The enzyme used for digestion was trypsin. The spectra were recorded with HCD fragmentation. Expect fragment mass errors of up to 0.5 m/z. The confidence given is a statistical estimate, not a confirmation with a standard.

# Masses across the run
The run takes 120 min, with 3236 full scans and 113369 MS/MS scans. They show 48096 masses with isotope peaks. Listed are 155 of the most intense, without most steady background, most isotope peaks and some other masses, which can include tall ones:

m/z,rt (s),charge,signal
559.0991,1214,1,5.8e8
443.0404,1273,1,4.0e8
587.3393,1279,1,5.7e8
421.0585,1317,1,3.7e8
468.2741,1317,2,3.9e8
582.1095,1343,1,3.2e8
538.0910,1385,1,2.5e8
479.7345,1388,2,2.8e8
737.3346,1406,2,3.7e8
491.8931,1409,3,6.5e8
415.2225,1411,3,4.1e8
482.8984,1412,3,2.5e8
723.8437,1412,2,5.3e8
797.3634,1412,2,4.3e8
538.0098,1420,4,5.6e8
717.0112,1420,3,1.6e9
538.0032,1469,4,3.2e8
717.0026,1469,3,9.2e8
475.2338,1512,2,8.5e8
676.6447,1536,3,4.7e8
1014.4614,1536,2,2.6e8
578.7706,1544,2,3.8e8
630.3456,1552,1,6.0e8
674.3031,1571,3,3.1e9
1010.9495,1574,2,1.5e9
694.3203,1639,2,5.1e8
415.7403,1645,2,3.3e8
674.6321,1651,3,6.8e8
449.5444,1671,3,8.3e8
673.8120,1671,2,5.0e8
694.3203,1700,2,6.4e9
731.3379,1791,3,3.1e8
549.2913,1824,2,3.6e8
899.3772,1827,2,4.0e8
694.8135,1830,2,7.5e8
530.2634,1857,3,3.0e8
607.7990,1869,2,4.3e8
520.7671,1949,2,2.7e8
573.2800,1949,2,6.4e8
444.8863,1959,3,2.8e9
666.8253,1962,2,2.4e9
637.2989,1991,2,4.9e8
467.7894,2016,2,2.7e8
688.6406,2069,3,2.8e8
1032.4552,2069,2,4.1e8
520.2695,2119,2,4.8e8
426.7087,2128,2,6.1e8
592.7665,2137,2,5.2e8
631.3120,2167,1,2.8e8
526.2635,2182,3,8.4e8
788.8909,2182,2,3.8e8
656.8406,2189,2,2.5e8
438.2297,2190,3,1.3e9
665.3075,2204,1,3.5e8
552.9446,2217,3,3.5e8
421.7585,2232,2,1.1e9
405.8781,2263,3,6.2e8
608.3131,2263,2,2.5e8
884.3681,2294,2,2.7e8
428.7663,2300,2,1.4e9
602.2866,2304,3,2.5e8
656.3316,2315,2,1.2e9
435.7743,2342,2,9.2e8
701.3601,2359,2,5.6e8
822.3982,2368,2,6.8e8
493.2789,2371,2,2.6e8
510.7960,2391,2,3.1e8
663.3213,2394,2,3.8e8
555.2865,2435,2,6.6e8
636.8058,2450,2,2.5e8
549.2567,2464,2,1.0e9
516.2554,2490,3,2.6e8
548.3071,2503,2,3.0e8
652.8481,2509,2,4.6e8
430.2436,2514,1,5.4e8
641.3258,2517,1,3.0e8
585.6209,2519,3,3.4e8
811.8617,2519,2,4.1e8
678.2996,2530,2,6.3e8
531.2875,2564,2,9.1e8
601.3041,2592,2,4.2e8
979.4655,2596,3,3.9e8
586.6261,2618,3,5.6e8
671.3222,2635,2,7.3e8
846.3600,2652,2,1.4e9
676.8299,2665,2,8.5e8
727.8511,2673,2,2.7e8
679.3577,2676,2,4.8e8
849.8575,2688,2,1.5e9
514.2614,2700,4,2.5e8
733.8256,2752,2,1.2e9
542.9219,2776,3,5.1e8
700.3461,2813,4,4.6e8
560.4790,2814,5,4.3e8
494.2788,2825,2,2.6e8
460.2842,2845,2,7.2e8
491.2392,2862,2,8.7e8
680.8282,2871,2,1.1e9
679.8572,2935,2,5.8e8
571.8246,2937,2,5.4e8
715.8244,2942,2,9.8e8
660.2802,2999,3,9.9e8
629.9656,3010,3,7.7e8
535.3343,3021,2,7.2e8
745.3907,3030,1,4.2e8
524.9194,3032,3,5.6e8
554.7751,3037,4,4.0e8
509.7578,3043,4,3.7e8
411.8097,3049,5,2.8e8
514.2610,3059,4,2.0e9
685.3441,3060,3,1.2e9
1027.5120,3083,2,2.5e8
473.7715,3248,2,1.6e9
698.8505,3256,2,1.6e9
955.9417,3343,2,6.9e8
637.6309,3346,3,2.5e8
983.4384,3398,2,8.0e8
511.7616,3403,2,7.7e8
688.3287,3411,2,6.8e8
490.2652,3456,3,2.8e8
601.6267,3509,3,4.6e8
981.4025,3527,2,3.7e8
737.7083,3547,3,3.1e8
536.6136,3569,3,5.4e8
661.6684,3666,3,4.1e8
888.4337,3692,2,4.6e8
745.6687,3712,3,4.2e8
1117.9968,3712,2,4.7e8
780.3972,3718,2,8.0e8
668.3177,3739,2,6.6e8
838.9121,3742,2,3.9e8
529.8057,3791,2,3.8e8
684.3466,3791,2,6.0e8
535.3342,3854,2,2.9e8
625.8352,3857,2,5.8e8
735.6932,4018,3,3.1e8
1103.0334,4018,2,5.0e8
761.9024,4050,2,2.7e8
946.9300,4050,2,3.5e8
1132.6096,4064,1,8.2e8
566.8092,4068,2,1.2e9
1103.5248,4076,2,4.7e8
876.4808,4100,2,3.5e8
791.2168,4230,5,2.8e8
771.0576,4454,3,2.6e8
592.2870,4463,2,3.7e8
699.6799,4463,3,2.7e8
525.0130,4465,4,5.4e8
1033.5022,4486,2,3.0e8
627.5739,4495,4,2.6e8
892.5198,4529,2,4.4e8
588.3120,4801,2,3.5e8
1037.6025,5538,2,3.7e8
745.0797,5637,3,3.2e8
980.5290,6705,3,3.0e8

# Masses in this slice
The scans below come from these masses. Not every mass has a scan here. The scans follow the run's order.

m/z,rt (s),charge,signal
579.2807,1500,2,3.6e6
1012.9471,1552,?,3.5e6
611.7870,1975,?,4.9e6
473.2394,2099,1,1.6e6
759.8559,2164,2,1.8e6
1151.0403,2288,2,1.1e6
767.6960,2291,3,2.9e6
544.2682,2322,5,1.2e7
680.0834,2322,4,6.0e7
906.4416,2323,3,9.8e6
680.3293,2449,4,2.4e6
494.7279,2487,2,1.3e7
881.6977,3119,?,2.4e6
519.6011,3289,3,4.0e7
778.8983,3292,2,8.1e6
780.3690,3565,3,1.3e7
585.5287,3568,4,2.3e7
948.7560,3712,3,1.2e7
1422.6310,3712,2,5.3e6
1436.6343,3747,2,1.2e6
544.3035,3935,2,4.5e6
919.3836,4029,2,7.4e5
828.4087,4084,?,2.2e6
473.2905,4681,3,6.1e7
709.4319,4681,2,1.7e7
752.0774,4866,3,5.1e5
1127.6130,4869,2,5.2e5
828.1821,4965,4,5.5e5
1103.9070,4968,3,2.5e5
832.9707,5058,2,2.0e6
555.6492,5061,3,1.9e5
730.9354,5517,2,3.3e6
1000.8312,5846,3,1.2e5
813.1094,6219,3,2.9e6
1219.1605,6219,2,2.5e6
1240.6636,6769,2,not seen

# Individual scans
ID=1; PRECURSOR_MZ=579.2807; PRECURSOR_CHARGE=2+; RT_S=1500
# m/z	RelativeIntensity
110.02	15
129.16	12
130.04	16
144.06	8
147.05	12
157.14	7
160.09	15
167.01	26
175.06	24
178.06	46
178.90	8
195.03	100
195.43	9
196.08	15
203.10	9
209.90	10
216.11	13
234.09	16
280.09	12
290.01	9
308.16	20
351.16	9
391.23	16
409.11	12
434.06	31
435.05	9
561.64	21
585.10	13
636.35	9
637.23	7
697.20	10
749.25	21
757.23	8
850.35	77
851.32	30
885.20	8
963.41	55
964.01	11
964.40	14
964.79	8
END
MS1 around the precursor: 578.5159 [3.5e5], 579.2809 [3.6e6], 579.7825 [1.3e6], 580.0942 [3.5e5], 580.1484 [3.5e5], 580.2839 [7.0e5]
Fragment annotation: 175.06 (y1 +R); 290.01 (y2 +D); 434.06 (y4 +SG); 636.35 (y6 +SD); 749.25 (y7 +L); 850.35 (y8 +T); 963.41 (y9 +L); 195.03 (b2 +GH); 308.16 (b3 +L); 409.11 (b4 +T); 157.14 (y1-H2O); 391.23 (b4-H2O); 167.01 (a2); 280.09 (a3); 110.02 (imm(H)); 435.05 (y4 M+1); 851.32 (y8 M+1)
Candidates:
1. GHLTLSDSGDR (confidence 99%)

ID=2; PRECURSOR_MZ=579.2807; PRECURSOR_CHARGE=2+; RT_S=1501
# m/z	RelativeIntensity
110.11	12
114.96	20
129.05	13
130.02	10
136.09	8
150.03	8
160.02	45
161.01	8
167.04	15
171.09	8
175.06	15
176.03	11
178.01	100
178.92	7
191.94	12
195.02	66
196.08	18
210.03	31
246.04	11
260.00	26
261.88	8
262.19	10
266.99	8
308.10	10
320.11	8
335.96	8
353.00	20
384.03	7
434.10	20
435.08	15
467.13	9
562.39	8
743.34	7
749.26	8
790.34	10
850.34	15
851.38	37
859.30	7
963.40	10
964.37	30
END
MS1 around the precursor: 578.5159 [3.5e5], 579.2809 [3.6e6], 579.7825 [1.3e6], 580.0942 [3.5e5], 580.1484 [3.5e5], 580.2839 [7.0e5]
Same precursor as scan 1 and at about the same time. The peaks in common include that scan's b2, b3, y1, y4, y7, y8 and y9.
Fragment annotation: 175.06 (y1 +R); 434.10 (y4 +SGD); 749.26 (y7 +LSD); 850.34 (y8 +T); 963.40 (y9 +L); 195.02 (b2 +GH); 308.10 (b3 +L); 167.04 (a2); 110.11 (imm(H))
Candidates:
1. GHLTLSDSGDR (confidence 99%)

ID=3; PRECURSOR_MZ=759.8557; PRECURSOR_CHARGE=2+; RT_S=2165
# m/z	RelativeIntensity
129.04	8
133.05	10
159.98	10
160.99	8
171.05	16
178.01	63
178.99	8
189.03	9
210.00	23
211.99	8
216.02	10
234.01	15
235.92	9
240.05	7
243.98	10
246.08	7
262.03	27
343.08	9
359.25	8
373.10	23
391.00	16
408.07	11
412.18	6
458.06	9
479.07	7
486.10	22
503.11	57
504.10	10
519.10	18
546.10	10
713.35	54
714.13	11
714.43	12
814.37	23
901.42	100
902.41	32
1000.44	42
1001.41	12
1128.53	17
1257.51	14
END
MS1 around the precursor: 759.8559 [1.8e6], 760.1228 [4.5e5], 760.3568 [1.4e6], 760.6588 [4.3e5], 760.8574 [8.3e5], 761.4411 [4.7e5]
Fragment annotation: 503.11 (y4); 713.35 (y6 +PI); 814.37 (y7 +T); 901.42 (y8 +S); 1000.44 (y9 +V); 1128.53 (y10 +Q); 1257.51 (y11 +E); 262.03 (b2 +C[Carbamidomethyl]T); 391.00 (b3 +E); 519.10 (b4 +Q); 486.10 (y4-NH3); 243.98 (b2-H2O); 373.10 (b3-H2O); 133.05 (a1); 234.01 (a2); 504.10 (y4 M+1); 902.41 (y8 M+1); 1001.41 (y9 M+1)
Candidates:
1. C[Carbamidomethyl]TEQVSTPIPAC[Carbamidomethyl]R (confidence 99%)

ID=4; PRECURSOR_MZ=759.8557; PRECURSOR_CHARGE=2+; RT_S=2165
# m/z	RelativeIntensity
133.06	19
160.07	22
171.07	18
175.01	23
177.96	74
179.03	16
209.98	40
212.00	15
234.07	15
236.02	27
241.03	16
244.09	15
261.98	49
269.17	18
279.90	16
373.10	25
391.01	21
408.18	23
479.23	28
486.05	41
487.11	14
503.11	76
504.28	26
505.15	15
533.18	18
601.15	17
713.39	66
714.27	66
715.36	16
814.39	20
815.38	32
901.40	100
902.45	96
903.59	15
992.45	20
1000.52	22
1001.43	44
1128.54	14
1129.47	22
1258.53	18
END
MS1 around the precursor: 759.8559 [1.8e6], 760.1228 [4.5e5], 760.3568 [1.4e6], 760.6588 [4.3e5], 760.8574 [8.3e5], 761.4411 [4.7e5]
The same precursor as scan 3 and at about the same time. Recurring here: scan 3's b2, b3, y4, y6, y7, y8, y9 and y10.
Fragment annotation: 175.01 (y1 +R); 503.11 (y4 +PAC[Carbamidomethyl]); 713.39 (y6 +PI); 814.39 (y7 +T); 408.18 (y7²⁺); 901.40 (y8 +S); 1000.52 (y9 +V); 1128.54 (y10 +Q); 261.98 (b2 +C[Carbamidomethyl]T); 391.01 (b3 +E); 244.09 (b2-H2O); 373.10 (b3-H2O); 601.15 (b5-NH3); 133.06 (a1); 234.07 (a2); 504.28 (y4 M+1)
Candidates:
1. C[Carbamidomethyl]TEQVSTPIPAC[Carbamidomethyl]R (confidence 99%)

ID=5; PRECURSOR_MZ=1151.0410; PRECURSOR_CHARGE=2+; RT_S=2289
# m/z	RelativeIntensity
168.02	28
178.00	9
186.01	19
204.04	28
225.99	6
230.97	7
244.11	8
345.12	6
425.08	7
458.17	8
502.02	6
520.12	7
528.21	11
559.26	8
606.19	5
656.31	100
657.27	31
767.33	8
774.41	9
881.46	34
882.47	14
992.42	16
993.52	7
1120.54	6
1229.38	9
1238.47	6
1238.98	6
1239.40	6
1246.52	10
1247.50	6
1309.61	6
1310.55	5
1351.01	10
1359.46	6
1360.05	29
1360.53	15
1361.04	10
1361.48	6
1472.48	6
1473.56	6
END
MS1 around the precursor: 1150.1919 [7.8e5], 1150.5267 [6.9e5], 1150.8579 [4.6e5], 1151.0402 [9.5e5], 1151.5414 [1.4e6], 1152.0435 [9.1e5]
Fragment annotation: 559.26 (y5); 656.31 (y6 +P); 881.46 (y8 +PQ); 1309.61 (y12); 230.97 (b2 +TE); 520.12 (b5 +SSD); 767.33 (y7-NH3); 1120.54 (y10-NH3); 502.02 (b5-H2O); 657.27 (y6 M+1); 882.47 (y8 M+1); 1310.55 (y12 M+1)
Candidates:
1. TESSDIETETAQQPQPPSVEK (confidence 90%)

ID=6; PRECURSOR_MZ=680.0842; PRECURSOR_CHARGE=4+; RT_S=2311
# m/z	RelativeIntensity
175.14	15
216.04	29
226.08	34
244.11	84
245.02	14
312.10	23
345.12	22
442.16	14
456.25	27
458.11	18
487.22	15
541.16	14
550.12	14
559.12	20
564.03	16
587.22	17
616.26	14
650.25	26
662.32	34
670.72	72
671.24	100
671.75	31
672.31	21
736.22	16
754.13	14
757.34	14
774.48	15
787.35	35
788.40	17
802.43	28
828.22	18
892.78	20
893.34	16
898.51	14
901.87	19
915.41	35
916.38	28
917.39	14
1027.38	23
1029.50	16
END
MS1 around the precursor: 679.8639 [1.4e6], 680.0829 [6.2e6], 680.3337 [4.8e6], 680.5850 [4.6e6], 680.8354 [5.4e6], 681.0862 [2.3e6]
Fragment annotation: 244.11 (y2 +PK); 345.12 (y3 +T); 458.11 (y4 +L); 587.22 (y5 +E); 802.43 (y7 +SK); 915.41 (y8 +L); 456.25 (b8²⁺); 736.22 (b13²⁺); 901.87 (b16²⁺ +SDE); 754.13 (b20³⁺); 226.08 (y2-H2O); 898.51 (y8-NH3); 541.16 (b5-NH3); 757.34 (b7-NH3); 892.78 (b16-H2O²⁺); 670.72 (b12-H2O²⁺ or b12-NH3²⁺)
Candidates:
1. KTSQLTDHSEETNSDELSKELTPK (confidence 90%)

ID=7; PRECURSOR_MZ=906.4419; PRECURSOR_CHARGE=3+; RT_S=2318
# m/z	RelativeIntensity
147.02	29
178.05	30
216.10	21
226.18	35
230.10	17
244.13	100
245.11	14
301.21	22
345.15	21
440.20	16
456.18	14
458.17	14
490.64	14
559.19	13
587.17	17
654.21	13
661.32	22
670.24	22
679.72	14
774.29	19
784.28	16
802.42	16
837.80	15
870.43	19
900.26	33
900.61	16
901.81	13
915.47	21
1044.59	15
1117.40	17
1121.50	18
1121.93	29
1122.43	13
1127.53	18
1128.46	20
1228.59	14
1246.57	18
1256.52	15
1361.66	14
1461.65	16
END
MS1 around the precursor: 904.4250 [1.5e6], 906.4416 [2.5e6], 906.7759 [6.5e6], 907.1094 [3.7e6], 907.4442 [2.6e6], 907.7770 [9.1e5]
Same neutral mass as scan 6, in a different charge state and at about the same time. Recurring here: that scan's b8²⁺, y2, y3, y4, y5, y7 and y8.
Fragment annotation: 147.02 (y1 +K); 244.13 (y2 +P); 345.15 (y3 +T); 458.17 (y4 +L); 587.17 (y5 +E); 802.42 (y7 +SK); 915.47 (y8 +L); 1044.59 (y9 +E); 1246.57 (y11 +SD); 1461.65 (y13 +TN); 230.10 (b2 +KT); 774.29 (b7); 456.18 (b8²⁺ +H); 1127.53 (b10 +SE); 1256.52 (b11 +E); 679.72 (b12²⁺ +T); 837.80 (b15²⁺ +NSD); 226.18 (y2-H2O); 440.20 (y4-H2O); 670.24 (b12-H2O²⁺); 1121.50 (b20-H2O²⁺); 1128.46 (y20-NH3²⁺ or y20-H2O²⁺); 1228.59 (y11-H2O or b22-H2O²⁺); 900.26 (p-H2O³⁺)
Candidates:
1. KTSQLTDHSEETNSDELSKELTPK (confidence 99%)

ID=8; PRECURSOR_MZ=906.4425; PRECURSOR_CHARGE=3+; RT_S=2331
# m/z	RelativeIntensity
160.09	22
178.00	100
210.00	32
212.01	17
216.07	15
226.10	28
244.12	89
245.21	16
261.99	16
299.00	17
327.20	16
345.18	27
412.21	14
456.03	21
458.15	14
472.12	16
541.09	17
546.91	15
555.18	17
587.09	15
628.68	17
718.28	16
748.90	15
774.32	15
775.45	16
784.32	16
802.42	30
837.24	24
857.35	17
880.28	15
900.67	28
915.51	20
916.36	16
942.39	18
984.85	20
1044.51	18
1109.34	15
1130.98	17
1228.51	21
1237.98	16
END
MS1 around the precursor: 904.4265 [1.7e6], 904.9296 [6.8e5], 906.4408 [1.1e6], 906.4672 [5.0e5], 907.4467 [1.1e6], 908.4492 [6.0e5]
Same precursor as scan 7 and at about the same time. Recurring here: that scan's b7, y2, y3, y7, y8 and y9.
Fragment annotation: 244.12 (y2 +PK); 345.18 (y3 +T); 802.42 (y7); 915.51 (y8 +L); 1044.51 (y9 +E); 774.32 (b7); 628.68 (b11²⁺); 837.24 (b15²⁺); 1130.98 (b20²⁺); 1237.98 (b22²⁺ +LT); 226.10 (y2-H2O); 327.20 (y3-H2O); 212.01 (b2-H2O); 458.15 (y4 or y8²⁺); 900.67 (p-H2O³⁺)
Candidates:
1. KTSQLTDHSEETNSDELSKELTPK (confidence 90%)

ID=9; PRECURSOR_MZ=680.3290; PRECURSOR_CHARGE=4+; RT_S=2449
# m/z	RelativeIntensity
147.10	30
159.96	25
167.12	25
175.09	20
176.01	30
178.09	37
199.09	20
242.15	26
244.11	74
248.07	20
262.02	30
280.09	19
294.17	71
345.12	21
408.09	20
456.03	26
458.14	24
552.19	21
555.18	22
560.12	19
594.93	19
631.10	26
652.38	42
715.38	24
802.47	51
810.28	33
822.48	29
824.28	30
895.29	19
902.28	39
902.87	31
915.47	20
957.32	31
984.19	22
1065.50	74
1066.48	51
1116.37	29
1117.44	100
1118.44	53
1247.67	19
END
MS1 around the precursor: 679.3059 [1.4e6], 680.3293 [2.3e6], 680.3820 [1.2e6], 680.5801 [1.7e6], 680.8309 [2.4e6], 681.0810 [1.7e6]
Fragment annotation: 147.10 (y1 +K); 244.11 (y2 +P); 345.12 (y3 +T); 458.14 (y4 +L); 294.17 (y5²⁺ +E); 715.38 (y6 +K); 802.47 (y7 +S); 915.47 (y8 +L); 280.09 (b5²⁺); 456.03 (b8²⁺ +TDH); 902.28 (b16²⁺); 895.29 (y16-H2O²⁺)
Candidates:
1. KTSQLTDHSEETN[Deamidated]SDELSKELTPK (confidence 40%)
2. KTSQ[Deamidated]LTDHSEETNSDELSKELTPK (confidence 30%)

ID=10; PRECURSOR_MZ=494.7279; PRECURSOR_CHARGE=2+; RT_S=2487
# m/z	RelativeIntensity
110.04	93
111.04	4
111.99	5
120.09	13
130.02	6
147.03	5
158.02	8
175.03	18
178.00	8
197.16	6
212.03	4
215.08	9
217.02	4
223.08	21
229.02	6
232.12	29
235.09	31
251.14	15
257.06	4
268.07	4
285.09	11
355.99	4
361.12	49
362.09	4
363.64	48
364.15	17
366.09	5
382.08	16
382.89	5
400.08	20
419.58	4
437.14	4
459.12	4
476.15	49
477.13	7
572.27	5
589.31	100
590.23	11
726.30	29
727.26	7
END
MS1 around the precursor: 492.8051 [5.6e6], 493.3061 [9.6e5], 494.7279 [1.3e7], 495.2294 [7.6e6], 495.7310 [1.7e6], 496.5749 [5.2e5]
Fragment annotation: 175.03 (y1 +R); 232.12 (y2 +G); 361.12 (y3 +E); 476.15 (y4 +D); 589.31 (y5 +L); 726.30 (y6 +H); 363.64 (y6²⁺); 437.14 (y7²⁺ +F); 400.08 (b3 +DFH); 158.02 (y1-NH3); 215.08 (y2-NH3); 459.12 (y4-NH3); 572.27 (y5-NH3); 382.08 (b3-H2O); 235.09 (a2); 110.04 (imm(H)); 120.09 (imm(F)); 362.09 (y3 M+1); 382.89 (b3-H2O M+1); 477.13 (y4 M+1); 590.23 (y5 M+1); 727.26 (y6 M+1)
Candidates:
1. DFHLDEGR (confidence 99%)

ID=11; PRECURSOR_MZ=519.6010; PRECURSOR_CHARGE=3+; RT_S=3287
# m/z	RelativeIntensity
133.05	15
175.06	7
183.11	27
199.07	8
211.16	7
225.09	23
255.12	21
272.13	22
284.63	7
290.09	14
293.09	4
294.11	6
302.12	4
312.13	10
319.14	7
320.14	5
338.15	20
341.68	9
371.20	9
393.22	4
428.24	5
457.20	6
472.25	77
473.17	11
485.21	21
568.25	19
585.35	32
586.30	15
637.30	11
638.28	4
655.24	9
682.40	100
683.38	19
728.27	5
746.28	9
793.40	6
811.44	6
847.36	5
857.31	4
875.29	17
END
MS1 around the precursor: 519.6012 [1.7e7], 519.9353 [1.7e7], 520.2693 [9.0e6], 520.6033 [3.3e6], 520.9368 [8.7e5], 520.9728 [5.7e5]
Fragment annotation: 175.06 (y1 +R); 272.13 (y2 +P); 371.20 (y3 +V); 472.25 (y4 +T); 585.35 (y5 +I); 682.40 (y6 +P); 341.68 (y6²⁺); 811.44 (y7 +E); 225.09 (b2 +HS); 338.15 (b3 +L); 485.21 (b4 +F); 746.28 (b6 +TC[Carbamidomethyl]); 875.29 (b7 +E); 255.12 (y2-NH3); 793.40 (y7-H2O); 568.25 (b5-H2O); 728.27 (b6-H2O); 857.31 (b7-H2O); 457.20 (a4); 473.17 (y4 M+1); 683.38 (y6 M+1)
Candidates:
1. HSLFTC[Carbamidomethyl]EPITVPR (confidence 99%)

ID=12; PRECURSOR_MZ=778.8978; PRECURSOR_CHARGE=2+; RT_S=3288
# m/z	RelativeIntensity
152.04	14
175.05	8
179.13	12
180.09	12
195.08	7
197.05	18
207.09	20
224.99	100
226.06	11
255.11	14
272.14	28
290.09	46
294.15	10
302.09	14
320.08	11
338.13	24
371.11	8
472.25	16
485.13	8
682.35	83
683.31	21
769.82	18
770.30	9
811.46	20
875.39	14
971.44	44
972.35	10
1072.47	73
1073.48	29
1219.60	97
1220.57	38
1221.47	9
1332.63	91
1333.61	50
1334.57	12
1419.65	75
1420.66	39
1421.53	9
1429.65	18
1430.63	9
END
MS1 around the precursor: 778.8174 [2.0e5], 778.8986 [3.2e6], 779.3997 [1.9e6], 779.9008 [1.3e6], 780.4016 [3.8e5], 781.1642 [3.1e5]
The same neutral mass as scan 11, at another charge and at about the same time. Recurring here: that scan's b4, b7, y1, y2, y3, y4, y6 and y7.
Fragment annotation: 175.05 (y1 +R); 272.14 (y2 +P); 371.11 (y3 +V); 472.25 (y4 +T); 682.35 (y6 +PI); 811.46 (y7 +E); 971.44 (y8 +C[Carbamidomethyl]); 1072.47 (y9 +T); 1219.60 (y10 +F); 1332.63 (y11 +L); 1419.65 (y12 +S); 224.99 (b2 +HS); 338.13 (b3 +L); 485.13 (b4 +F); 875.39 (b7 +TC[Carbamidomethyl]E); 255.11 (y2-NH3); 207.09 (b2-H2O); 320.08 (b3-H2O); 197.05 (a2); 769.82 (p-H2O²⁺); 683.31 (y6 M+1); 1073.48 (y9 M+1); 1220.57 (y10 M+1); 1333.61 (y11 M+1); 1420.66 (y12 M+1)
Candidates:
1. HSLFTC[Carbamidomethyl]EPITVPR (confidence 99%)

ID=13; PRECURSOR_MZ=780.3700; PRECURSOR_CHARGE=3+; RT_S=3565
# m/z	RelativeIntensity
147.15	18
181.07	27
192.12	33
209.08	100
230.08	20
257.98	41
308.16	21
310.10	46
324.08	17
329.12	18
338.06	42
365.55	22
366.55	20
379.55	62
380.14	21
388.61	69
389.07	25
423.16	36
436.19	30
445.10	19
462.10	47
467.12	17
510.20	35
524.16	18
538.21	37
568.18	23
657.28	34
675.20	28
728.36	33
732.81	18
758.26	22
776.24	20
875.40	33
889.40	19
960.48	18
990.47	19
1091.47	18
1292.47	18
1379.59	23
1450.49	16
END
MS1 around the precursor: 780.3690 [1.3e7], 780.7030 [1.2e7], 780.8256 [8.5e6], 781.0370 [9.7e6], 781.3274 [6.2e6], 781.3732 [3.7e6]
Fragment annotation: 147.15 (y1 +K); 310.10 (y2 +Y); 510.20 (y4 +SL); 657.28 (y5 +F); 728.36 (y6 +A); 875.40 (y7 +F); 990.47 (y8 +D); 1091.47 (y9 +T); 1292.47 (y11 +SN); 1379.59 (y12 +S); 1450.49 (y13 +A); 209.08 (b2 +AH); 308.16 (b3 +V); 538.21 (b5 +DD); 338.06 (b6²⁺ +H); 776.24 (b7 +T); 388.61 (b7²⁺); 889.40 (b8 +L); 960.48 (b9 +A); 524.16 (b10²⁺ +S); 568.18 (b11²⁺ +S); 732.81 (b14²⁺ +NTD); 758.26 (b7-H2O); 181.07 (a2); 329.12 (y5²⁺ or b6-H2O²⁺); 423.16 (y3 or b4); 675.20 (b6 or b13²⁺)
Candidates:
1. AHVDDHTLASSNTDFAFSLYK (confidence 99%)

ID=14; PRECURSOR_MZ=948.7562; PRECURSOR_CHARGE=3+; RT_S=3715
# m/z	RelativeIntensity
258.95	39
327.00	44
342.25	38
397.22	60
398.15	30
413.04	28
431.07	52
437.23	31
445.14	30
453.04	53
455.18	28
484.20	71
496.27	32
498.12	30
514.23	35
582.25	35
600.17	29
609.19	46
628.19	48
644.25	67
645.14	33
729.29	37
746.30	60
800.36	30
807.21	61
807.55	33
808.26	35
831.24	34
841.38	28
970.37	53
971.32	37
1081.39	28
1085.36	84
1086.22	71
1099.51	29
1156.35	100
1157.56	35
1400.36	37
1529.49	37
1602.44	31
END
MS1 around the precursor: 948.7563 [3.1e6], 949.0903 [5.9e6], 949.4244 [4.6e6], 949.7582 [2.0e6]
Fragment annotation: 397.22 (y3 +SYK); 484.20 (y4 +S); 644.25 (y5 +C[Carbamidomethyl]); 807.21 (y6 +Y); 970.37 (y7 +Y); 1085.36 (y8 +D); 1156.35 (y9 +A); 1400.36 (y11 +DE); 1529.49 (y12 +E); 258.95 (b3 +SGN); 431.07 (b5 +TA); 746.30 (b8 +TLT); 413.04 (b5-H2O); 628.19 (b7-NH3); 729.29 (b8-NH3); 841.38 (b9-H2O); 1099.51 (b12-NH3); 645.14 (y5 M+1); 971.32 (y7 M+1); 1086.22 (y8 M+1)
Candidates:
1. SGNTATLTISGLQAEDEADYYC[Carbamidomethyl]SSYK (confidence 99%)

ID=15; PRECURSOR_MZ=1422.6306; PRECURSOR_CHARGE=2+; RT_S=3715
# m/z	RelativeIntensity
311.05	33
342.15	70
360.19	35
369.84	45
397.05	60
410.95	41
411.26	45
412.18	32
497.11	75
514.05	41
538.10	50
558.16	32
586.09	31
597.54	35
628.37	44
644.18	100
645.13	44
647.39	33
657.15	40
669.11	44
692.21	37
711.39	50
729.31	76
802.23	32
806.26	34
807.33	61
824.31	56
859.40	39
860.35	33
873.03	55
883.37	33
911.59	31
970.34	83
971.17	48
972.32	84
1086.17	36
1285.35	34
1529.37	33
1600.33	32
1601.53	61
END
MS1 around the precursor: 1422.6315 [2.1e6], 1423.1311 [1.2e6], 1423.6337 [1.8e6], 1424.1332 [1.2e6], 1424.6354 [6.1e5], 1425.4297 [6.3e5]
Same neutral mass as scan 14, at another charge and at about the same time. The peaks in common include that scan's y3, y5, y6, y7 and y12.
Fragment annotation: 397.05 (y3 +SYK); 644.18 (y5 +C[Carbamidomethyl]S); 807.33 (y6 +Y); 970.34 (y7 +Y); 1285.35 (y10 +EAD); 1529.37 (y12 +ED); 360.19 (b4); 859.40 (b9); 342.15 (b4-H2O); 729.31 (b8-NH3); 645.13 (y5 M+1); 971.17 (y7 M+1)
Candidates:
1. SGNTATLTISGLQAEDEADYYC[Carbamidomethyl]SSYK (confidence 90%)

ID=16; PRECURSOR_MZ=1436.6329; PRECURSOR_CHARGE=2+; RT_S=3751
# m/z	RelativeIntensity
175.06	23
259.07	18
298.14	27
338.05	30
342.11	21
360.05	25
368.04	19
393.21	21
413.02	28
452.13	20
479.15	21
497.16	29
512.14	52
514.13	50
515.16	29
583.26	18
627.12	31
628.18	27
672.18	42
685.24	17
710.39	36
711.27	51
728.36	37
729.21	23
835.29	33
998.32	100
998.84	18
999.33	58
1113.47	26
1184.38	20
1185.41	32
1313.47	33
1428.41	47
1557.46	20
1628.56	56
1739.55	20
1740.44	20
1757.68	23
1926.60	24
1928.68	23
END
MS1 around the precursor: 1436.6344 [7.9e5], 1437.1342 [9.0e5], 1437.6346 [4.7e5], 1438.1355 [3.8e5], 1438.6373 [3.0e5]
Fragment annotation: nothing assigned
Candidates: not identified

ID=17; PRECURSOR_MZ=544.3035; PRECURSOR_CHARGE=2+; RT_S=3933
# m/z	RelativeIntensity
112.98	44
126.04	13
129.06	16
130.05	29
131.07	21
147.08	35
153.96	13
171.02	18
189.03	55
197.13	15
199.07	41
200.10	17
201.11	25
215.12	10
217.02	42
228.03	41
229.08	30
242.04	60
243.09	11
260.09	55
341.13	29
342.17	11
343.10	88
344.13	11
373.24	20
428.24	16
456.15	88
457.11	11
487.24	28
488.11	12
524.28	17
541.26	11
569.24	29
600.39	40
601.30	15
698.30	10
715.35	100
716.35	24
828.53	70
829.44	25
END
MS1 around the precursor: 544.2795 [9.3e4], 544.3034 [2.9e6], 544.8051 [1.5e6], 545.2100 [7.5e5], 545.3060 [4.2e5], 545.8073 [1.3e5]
Fragment annotation: 147.08 (y1 +K); 487.24 (y4 +NLI); 600.39 (y5 +L); 828.53 (y7 +ID); 131.07 (b1 +[Carbamyl]-S); 260.09 (b2 +E); 601.30 (b5 +IDL); 129.06 (y1-H2O); 130.05 (y1-NH3); 242.04 (b2-H2O); 698.30 (b6-NH3); 373.24 (y3 or b3); 715.35 (y6 or b6); 829.44 (y7 M+1)
Candidates:
1. [Carbamyl]-SEIDLNLIK (confidence 40%)

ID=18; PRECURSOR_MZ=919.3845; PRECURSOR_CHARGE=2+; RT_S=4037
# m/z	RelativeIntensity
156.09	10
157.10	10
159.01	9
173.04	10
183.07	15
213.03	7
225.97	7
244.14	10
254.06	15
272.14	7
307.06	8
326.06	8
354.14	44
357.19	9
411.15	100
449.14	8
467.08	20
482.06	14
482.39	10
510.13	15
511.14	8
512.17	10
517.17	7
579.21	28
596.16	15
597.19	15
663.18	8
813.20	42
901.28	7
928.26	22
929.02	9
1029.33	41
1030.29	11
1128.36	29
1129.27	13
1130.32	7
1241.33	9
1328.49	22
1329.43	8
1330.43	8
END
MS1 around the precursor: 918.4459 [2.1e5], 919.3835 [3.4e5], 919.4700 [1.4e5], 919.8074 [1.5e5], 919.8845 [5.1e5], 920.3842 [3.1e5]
Fragment annotation: 307.06 (y2 +C[Carbamidomethyl]K); 467.08 (y3 +C[Carbamidomethyl]); 596.16 (y4 +E); 813.20 (y6 +GC[Carbamidomethyl]); 928.26 (y7 +D); 1029.33 (y8 +T); 1128.36 (y9 +V); 1241.33 (y10 +L); 1328.49 (y11 +S); 354.14 (b3 +C[Pyro-carbamidomethyl]PL); 411.15 (b4 +G); 510.13 (b5 +V); 597.19 (b6 +S); 449.14 (y3-H2O); 579.21 (b6-H2O); 213.03 (a2); 326.06 (a3); 1030.29 (y8 M+1); 1129.27 (y9 M+1); 1329.43 (y11 M+1)
Candidates:
1. C[Pyro-carbamidomethyl]PLGVSLVTDGC[Carbamidomethyl]EC[Carbamidomethyl]C[Carbamidomethyl]K (confidence 70%)

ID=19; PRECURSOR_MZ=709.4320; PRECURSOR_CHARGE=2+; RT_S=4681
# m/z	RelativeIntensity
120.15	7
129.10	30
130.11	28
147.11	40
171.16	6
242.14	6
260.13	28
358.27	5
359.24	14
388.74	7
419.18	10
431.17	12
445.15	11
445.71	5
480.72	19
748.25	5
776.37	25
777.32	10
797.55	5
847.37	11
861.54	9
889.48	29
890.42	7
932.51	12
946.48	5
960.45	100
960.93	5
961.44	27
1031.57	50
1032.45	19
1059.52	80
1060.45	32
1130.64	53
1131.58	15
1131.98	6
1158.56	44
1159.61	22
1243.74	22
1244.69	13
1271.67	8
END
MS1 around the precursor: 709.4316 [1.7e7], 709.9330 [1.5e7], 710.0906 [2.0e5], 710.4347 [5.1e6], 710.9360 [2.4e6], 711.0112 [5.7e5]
Fragment annotation: 147.11 (y1 +K); 260.13 (y2 +L); 359.24 (y3 +V); 419.18 (b3 +FDR); 776.37 (b6 +PFL); 388.74 (b6²⁺); 889.48 (b7 +I); 445.15 (b7²⁺); 960.45 (b8 +A); 480.72 (b8²⁺); 1059.52 (b9 +V); 1158.56 (b10 +V); 1271.67 (b11 +L); 129.10 (y1-H2O); 242.14 (y2-H2O); 861.54 (a7); 932.51 (a8); 1031.57 (a9); 1130.64 (a10); 1243.74 (a11); 777.32 (b6 M+1); 890.42 (b7 M+1); 1060.45 (b9 M+1); 1159.61 (b10 M+1)
Candidates:
1. FDRPFLIAVVLK (confidence 99%)

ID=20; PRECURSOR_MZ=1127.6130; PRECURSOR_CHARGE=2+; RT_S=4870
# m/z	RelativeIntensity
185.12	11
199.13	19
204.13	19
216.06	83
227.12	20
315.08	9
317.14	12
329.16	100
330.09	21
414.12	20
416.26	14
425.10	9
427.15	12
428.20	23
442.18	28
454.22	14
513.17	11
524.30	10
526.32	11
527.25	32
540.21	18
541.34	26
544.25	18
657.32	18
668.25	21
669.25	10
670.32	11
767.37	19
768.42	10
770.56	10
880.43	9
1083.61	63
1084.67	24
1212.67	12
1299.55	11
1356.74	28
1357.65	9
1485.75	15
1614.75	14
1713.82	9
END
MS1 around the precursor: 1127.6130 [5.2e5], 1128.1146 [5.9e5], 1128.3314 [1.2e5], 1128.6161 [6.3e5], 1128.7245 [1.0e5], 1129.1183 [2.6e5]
Fragment annotation: 204.13 (y2 +GK); 317.14 (y3 +L); 416.26 (y4 +V); 544.25 (y5 +Q); 657.32 (y6 +I); 770.56 (y7 +L); 1083.61 (y10 +PSE); 1212.67 (y11 +E); 1299.55 (y12 +S); 1356.74 (y13 +G); 1485.75 (y14 +E); 1614.75 (y15 +E); 1713.82 (y16 +V); 216.06 (b2 +SQ); 329.16 (b3 +L); 442.18 (b4 +I); 541.34 (b5 +V); 526.32 (y5-H2O); 527.25 (y5-NH3); 199.13 (b2-NH3); 425.10 (b4-NH3); 524.30 (b5-NH3); 880.43 (b8-H2O); 1084.67 (y10 M+1); 1357.65 (y13 M+1)
Candidates:
1. SQLIVVEEGSEPSELIQVLGK (confidence 99%)

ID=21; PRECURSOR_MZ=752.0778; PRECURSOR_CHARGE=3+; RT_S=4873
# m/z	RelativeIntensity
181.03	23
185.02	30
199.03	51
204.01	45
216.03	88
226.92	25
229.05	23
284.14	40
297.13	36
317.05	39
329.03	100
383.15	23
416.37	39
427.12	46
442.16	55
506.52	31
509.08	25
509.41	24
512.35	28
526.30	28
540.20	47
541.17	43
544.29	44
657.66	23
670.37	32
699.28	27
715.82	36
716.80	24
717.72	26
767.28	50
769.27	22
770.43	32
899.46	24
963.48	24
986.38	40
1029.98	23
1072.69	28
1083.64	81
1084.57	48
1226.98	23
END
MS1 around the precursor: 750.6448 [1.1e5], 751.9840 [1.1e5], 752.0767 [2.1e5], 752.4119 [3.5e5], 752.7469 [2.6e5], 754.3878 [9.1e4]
The same neutral mass as scan 20, at another charge and at about the same time. The peaks in common include that scan's b3, b4, y2, y3, y4, y5, y7 and y10.
Fragment annotation: 204.01 (y2 +GK); 317.05 (y3 +L); 416.37 (y4 +V); 544.29 (y5 +Q); 770.43 (y7 +LI); 899.46 (y8 +E); 986.38 (y9 +S); 1083.64 (y10 +P); 963.48 (y18²⁺); 216.03 (b2 +SQ); 329.03 (b3 +L); 442.16 (b4 +I); 769.27 (b7 +VVE); 526.30 (y5-H2O); 1084.57 (y10 M+1)
Candidates:
1. SQLIVVEEGSEPSELIQVLGK (confidence 99%)

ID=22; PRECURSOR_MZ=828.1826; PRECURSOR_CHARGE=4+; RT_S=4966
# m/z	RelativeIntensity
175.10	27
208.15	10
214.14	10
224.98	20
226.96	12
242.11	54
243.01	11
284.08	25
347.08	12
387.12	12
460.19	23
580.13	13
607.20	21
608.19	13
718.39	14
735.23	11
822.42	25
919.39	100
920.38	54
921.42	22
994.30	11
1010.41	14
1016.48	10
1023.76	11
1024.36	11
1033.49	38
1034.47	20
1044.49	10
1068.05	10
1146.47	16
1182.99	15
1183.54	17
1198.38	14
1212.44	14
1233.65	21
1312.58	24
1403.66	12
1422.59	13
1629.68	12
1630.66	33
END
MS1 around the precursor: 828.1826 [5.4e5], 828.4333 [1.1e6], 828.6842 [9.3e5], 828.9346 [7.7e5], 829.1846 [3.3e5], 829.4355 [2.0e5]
Fragment annotation: 175.10 (y1 +R); 347.08 (y3 +GD); 460.19 (y4 +L); 607.20 (y5 +F); 735.23 (y6 +Q); 822.42 (y7 +S); 919.39 (y8 +P); 1033.49 (y9 +N); 1146.47 (y10 +L); 1233.65 (y11 +S); 1403.66 (y13 +GL); 1629.68 (y15 +PE); 1183.54 (y22²⁺); 1023.76 (y28³⁺); 242.11 (b2 +IQ); 1016.48 (y9-NH3); 214.14 (a2); 718.39 (y6-NH3 or b13-H2O²⁺); 920.38 (y8 M+1); 1034.47 (y9 M+1)
Candidates:
1. IQLGFC[Carbamidomethyl]IIHAENGVKPEGLSLNPSQFLGDR (confidence 90%)

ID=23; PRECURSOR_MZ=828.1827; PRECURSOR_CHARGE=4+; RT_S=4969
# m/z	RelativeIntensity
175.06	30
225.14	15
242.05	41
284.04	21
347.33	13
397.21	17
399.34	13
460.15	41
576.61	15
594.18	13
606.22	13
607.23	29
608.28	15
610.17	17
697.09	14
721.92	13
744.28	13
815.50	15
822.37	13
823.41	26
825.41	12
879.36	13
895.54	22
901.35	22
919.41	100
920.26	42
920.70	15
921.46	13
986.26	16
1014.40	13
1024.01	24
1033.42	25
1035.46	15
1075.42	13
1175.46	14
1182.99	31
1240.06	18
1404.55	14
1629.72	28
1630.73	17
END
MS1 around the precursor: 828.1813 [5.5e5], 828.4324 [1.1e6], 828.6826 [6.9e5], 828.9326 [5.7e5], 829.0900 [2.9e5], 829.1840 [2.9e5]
Same precursor as scan 22 and at about the same time. Shared peaks include that scan's b2, y1, y4, y5, y7, y8, y9 and y15.
Fragment annotation: 175.06 (y1 +R); 460.15 (y4 +LGD); 607.23 (y5 +F); 822.37 (y7 +SQ); 919.41 (y8 +P); 1033.42 (y9 +N); 1629.72 (y15); 815.50 (y15²⁺); 879.36 (y16²⁺ +K); 1014.40 (y19²⁺ +NGV); 1182.99 (y22²⁺ +HAE); 1240.06 (y23²⁺ +I); 242.05 (b2 +IQ); 721.92 (b20³⁺); 901.35 (y8-H2O); 225.14 (b2-NH3); 608.28 (y5 M+1); 920.26 (y8 M+1); 1630.73 (y15 M+1)
Candidates:
1. IQLGFC[Carbamidomethyl]IIHAENGVKPEGLSLNPSQFLGDR (confidence 99%)

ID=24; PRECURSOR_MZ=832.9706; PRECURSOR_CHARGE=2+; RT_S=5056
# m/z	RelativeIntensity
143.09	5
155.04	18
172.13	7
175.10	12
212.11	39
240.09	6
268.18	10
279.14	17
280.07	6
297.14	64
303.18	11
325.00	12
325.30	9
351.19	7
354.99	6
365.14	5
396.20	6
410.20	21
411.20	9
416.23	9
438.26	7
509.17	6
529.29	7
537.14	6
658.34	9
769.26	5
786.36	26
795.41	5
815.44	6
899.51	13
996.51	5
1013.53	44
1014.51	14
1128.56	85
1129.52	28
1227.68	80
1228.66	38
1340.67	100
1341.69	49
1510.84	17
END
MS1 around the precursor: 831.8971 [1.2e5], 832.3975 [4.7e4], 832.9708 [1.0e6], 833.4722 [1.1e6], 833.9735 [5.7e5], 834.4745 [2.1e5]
Fragment annotation: 175.10 (y1 +R); 303.18 (y3 +GA); 416.23 (y4 +I); 529.29 (y5 +L); 658.34 (y6 +E); 786.36 (y7 +Q); 899.51 (y8 +I); 1013.53 (y9 +N); 1128.56 (y10 +D); 1227.68 (y11 +V); 1340.67 (y12 +L); 1510.84 (y14 +GI); 155.04 (b2 +GP); 212.11 (b3 +G); 325.00 (b4 +I); 438.26 (b5 +L); 769.26 (y7-NH3); 996.51 (y9-NH3); 795.41 (y15-H2O²⁺); 297.14 (a4); 410.20 (a5); 509.17 (a6); 1014.51 (y9 M+1); 1129.52 (y10 M+1); 1228.66 (y11 M+1); 1341.69 (y12 M+1)
Candidates:
1. GPGILVDNIQELIGAR (confidence 99%)

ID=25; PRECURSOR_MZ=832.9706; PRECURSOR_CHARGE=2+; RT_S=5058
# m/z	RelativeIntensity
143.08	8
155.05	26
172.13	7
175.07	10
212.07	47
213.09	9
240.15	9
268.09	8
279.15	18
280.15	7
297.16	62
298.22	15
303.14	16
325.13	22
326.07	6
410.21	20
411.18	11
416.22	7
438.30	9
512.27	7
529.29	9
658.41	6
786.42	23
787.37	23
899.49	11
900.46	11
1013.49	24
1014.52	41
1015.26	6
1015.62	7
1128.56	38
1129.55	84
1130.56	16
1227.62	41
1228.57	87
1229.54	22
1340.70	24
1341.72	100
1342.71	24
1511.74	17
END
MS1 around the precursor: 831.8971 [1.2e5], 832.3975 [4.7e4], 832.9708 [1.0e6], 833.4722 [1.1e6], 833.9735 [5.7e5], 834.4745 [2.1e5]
Same precursor as scan 24 and at about the same time. Recurring here: scan 24's y5, y6, y7, y8, y9, y10, y11 and y12.
Fragment annotation: 175.07 (y1 +R); 303.14 (y3 +GA); 416.22 (y4 +I); 529.29 (y5 +L); 658.41 (y6 +E); 786.42 (y7 +Q); 899.49 (y8 +I); 1013.49 (y9 +N); 1128.56 (y10 +D); 1227.62 (y11 +V); 1340.70 (y12 +L); 155.05 (b2 +GP); 212.07 (b3 +G); 325.13 (b4 +I); 438.30 (b5 +L); 512.27 (y5-NH3); 297.16 (a4); 410.21 (a5)
Candidates:
1. GPGILVDNIQELIGAR (confidence 99%)

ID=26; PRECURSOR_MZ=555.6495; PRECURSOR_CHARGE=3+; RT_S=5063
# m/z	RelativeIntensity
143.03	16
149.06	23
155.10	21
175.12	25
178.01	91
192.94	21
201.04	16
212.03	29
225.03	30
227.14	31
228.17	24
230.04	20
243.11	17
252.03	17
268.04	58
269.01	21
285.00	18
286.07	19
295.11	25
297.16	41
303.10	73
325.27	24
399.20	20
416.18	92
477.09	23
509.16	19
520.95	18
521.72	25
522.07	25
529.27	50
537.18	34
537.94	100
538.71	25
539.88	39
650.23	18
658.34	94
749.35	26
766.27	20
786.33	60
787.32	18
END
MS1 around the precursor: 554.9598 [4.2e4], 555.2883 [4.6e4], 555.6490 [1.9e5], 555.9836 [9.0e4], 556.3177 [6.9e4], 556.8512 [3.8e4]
Same neutral mass as scan 24, at another charge and at about the same time. The peaks in common include scan 24's b2, b3, y1, y3, y4, y5, y6 and y7.
Fragment annotation: 175.12 (y1 +R); 303.10 (y3 +GA); 416.18 (y4 +I); 529.27 (y5 +L); 658.34 (y6 +E); 786.33 (y7 +Q); 155.10 (b2 +GP); 212.03 (b3 +G); 537.18 (b6 +ILV); 766.27 (b8 +DN); 286.07 (y3-NH3); 399.20 (y4-NH3); 749.35 (b8-NH3); 297.16 (a4); 787.32 (y7 M+1)
Candidates:
1. GPGILVDNIQELIGAR (confidence 99%)

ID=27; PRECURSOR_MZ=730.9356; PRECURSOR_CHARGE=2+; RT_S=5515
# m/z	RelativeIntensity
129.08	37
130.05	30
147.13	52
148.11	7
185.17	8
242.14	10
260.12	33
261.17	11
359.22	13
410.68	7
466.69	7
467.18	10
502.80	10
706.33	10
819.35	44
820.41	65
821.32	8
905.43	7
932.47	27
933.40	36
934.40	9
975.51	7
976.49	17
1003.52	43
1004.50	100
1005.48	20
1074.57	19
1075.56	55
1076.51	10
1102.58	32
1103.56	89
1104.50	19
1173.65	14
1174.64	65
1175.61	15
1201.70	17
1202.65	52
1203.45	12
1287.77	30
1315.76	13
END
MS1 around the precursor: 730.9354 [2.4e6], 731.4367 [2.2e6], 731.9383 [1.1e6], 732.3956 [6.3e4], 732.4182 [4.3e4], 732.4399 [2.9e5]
Relative to scan 19, this peptide measures about 43.01 Da heavier. Recurring here: that scan's y1, y2 and y3. Shifted by that mass, divided by the ion's charge: that scan's b6 to 819.35, b6²⁺ to 410.68, b7 to 932.47, b7²⁺ to 466.69, b8 to 1003.52.
Fragment annotation: 147.13 (y1 +K); 260.12 (y2 +L); 359.22 (y3 +V); 706.33 (b5); 819.35 (b6 +L); 410.68 (b6²⁺); 932.47 (b7 +I); 466.69 (b7²⁺); 1003.52 (b8 +A); 1102.58 (b9 +V); 1201.70 (b10 +V); 129.08 (y1-H2O); 242.14 (y2-H2O); 975.51 (a8); 1074.57 (a9); 1173.65 (a10)
Candidates:
1. [Carbamyl]-FDRPFLIAVVLK (confidence 65%)

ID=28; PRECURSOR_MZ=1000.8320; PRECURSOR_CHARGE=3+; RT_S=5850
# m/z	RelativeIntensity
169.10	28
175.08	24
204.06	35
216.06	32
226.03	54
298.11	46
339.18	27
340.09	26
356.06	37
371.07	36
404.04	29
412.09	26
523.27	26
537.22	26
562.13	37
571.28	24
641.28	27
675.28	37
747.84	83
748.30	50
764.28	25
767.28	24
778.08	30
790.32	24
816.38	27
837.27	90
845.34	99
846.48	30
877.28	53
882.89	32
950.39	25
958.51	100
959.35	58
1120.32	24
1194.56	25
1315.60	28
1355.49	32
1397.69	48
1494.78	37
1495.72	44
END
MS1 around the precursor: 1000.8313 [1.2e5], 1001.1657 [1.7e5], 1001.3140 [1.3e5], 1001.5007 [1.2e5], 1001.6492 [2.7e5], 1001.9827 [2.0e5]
Fragment annotation: 175.08 (y1 +R); 562.13 (y5); 675.28 (y6 +I); 845.34 (y8 +GL); 958.51 (y9 +L); 1397.69 (y13); 1494.78 (y14 +P); 747.84 (y14²⁺); 767.28 (b7); 169.10 (b2-H2O); 846.48 (y8 M+1); 959.35 (y9 M+1); 1495.72 (y14 M+1)
Candidates:
1. VSPIC[Carbamidomethyl]LPGTSSEYDPPENVLGLISGWGR (confidence 90%)

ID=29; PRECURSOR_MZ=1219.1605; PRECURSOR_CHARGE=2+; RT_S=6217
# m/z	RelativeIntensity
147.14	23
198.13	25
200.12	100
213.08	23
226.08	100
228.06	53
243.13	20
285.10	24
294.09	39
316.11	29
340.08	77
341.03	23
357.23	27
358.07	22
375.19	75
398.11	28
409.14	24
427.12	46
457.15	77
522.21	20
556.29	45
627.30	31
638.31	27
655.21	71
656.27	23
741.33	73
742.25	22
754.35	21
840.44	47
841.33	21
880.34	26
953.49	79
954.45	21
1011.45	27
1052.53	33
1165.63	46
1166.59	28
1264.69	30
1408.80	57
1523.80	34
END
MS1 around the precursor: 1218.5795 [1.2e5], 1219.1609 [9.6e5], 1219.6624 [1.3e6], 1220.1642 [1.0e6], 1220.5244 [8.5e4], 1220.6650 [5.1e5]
Fragment annotation: 147.14 (y1 +K); 294.09 (y2 +F); 457.15 (y3 +Y); 556.29 (y4 +V); 627.30 (y5 +A); 741.33 (y6 +N); 840.44 (y7 +V); 953.49 (y8 +L); 1052.53 (y9 +V); 1165.63 (y10 +L); 1264.69 (y11 +V); 1408.80 (y13 +GS); 1523.80 (y14 +D); 228.06 (b2 +NL); 375.19 (b3 +F); 357.23 (b3-H2O); 1011.45 (b9-H2O); 200.12 (a2); 742.25 (y6 M+1); 841.33 (y7 M+1); 954.45 (y8 M+1); 1166.59 (y10 M+1)
Candidates:
1. NLFPQNSLDGSVLVLVNAVYFK (confidence 99%)

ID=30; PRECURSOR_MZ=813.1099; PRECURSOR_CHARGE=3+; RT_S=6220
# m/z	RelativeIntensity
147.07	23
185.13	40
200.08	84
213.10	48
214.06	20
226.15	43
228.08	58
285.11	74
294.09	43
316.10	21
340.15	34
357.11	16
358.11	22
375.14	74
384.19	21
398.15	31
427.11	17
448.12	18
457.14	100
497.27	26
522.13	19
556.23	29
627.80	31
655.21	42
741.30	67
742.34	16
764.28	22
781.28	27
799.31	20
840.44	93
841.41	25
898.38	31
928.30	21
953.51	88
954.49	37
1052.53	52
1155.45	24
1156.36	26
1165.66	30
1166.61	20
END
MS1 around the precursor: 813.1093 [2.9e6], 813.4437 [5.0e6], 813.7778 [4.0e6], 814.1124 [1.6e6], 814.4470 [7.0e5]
Same neutral mass as scan 29, at another charge and at about the same time. The peaks in common include that scan's y2, y3, y4, y6, y7, y8, y9 and y10.
Fragment annotation: 147.07 (y1 +K); 294.09 (y2 +F); 457.14 (y3 +Y); 556.23 (y4 +V); 741.30 (y6 +NA); 840.44 (y7 +V); 953.51 (y8 +L); 1052.53 (y9 +V); 1165.66 (y10 +L); 228.08 (b2 +NL); 375.14 (b3 +F); 799.31 (b15²⁺); 357.11 (b3-H2O); 358.11 (b3-NH3); 1155.45 (b11-H2O); 627.80 (b12-H2O²⁺); 200.08 (a2); 742.34 (y6 M+1); 841.41 (y7 M+1); 954.49 (y8 M+1); 1166.61 (y10 M+1)
Candidates:
1. NLFPQNSLDGSVLVLVNAVYFK (confidence 99%)

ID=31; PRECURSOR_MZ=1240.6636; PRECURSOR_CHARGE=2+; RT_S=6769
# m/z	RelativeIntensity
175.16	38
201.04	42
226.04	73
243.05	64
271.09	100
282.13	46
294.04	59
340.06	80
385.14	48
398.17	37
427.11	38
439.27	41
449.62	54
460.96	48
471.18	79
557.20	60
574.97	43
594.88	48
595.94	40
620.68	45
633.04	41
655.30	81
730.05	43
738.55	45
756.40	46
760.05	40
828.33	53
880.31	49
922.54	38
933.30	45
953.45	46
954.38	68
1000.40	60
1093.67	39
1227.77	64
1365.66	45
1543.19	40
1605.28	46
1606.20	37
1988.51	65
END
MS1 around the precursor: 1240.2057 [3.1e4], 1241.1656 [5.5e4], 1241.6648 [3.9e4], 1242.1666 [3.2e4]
Fragment annotation: 175.16 (y1 +R); 557.20 (y5); 243.05 (b2 +NQ); 340.06 (b3 +P); 439.27 (b4 +V); 226.04 (b2-NH3); 1365.66 (b13-H2O)
Candidates:
1. NQPVKMGGSNPC[Carbamidomethyl]LTIRIGVPVSR (confidence 30%)
2. [Carbamyl]-NLFPQNSLDGSVLVLVNAVYFK (confidence 5%)

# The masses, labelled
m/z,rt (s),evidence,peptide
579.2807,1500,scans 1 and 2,GHLTLSDSGDR
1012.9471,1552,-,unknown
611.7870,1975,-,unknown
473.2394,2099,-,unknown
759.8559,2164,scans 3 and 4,C[Carbamidomethyl]TEQVSTPIPAC[Carbamidomethyl]R
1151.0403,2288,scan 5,TESSDIETETAQQPQPPSVEK
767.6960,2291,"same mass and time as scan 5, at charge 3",TESSDIETETAQQPQPPSVEK
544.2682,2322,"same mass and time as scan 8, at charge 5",KTSQLTDHSEETNSDELSKELTPK
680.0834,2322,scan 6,KTSQLTDHSEETNSDELSKELTPK
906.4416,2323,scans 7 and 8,KTSQLTDHSEETNSDELSKELTPK
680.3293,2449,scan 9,KTSQLTDHSEETN[Deamidated]SDELSKELTPK (only a guess)
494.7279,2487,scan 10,DFHLDEGR
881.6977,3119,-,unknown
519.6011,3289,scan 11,HSLFTC[Carbamidomethyl]EPITVPR
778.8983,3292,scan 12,HSLFTC[Carbamidomethyl]EPITVPR
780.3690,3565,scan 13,AHVDDHTLASSNTDFAFSLYK
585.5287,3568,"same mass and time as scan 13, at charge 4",AHVDDHTLASSNTDFAFSLYK
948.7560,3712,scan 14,SGNTATLTISGLQAEDEADYYC[Carbamidomethyl]SSYK
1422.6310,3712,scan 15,SGNTATLTISGLQAEDEADYYC[Carbamidomethyl]SSYK
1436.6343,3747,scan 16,unknown
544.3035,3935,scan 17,[Carbamyl]-SEIDLNLIK (only a guess)
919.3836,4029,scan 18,C[Pyro-carbamidomethyl]PLGVSLVTDGC[Carbamidomethyl]EC[Carbamidomethyl]C[Carbamidomethyl]K (uncertain)
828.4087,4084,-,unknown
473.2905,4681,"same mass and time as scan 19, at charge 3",FDRPFLIAVVLK
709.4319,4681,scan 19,FDRPFLIAVVLK
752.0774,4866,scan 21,SQLIVVEEGSEPSELIQVLGK
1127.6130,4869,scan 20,SQLIVVEEGSEPSELIQVLGK
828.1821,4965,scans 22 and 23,IQLGFC[Carbamidomethyl]IIHAENGVKPEGLSLNPSQFLGDR
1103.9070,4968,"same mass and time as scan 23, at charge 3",IQLGFC[Carbamidomethyl]IIHAENGVKPEGLSLNPSQFLGDR
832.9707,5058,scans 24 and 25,GPGILVDNIQELIGAR
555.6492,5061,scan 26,GPGILVDNIQELIGAR
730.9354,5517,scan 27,[Carbamyl]-FDRPFLIAVVLK (uncertain)
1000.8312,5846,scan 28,VSPIC[Carbamidomethyl]LPGTSSEYDPPENVLGLISGWGR
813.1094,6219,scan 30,NLFPQNSLDGSVLVLVNAVYFK
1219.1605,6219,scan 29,NLFPQNSLDGSVLVLVNAVYFK
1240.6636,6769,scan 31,NQPVKMGGSNPC[Carbamidomethyl]LTIRIGVPVSR (only a guess)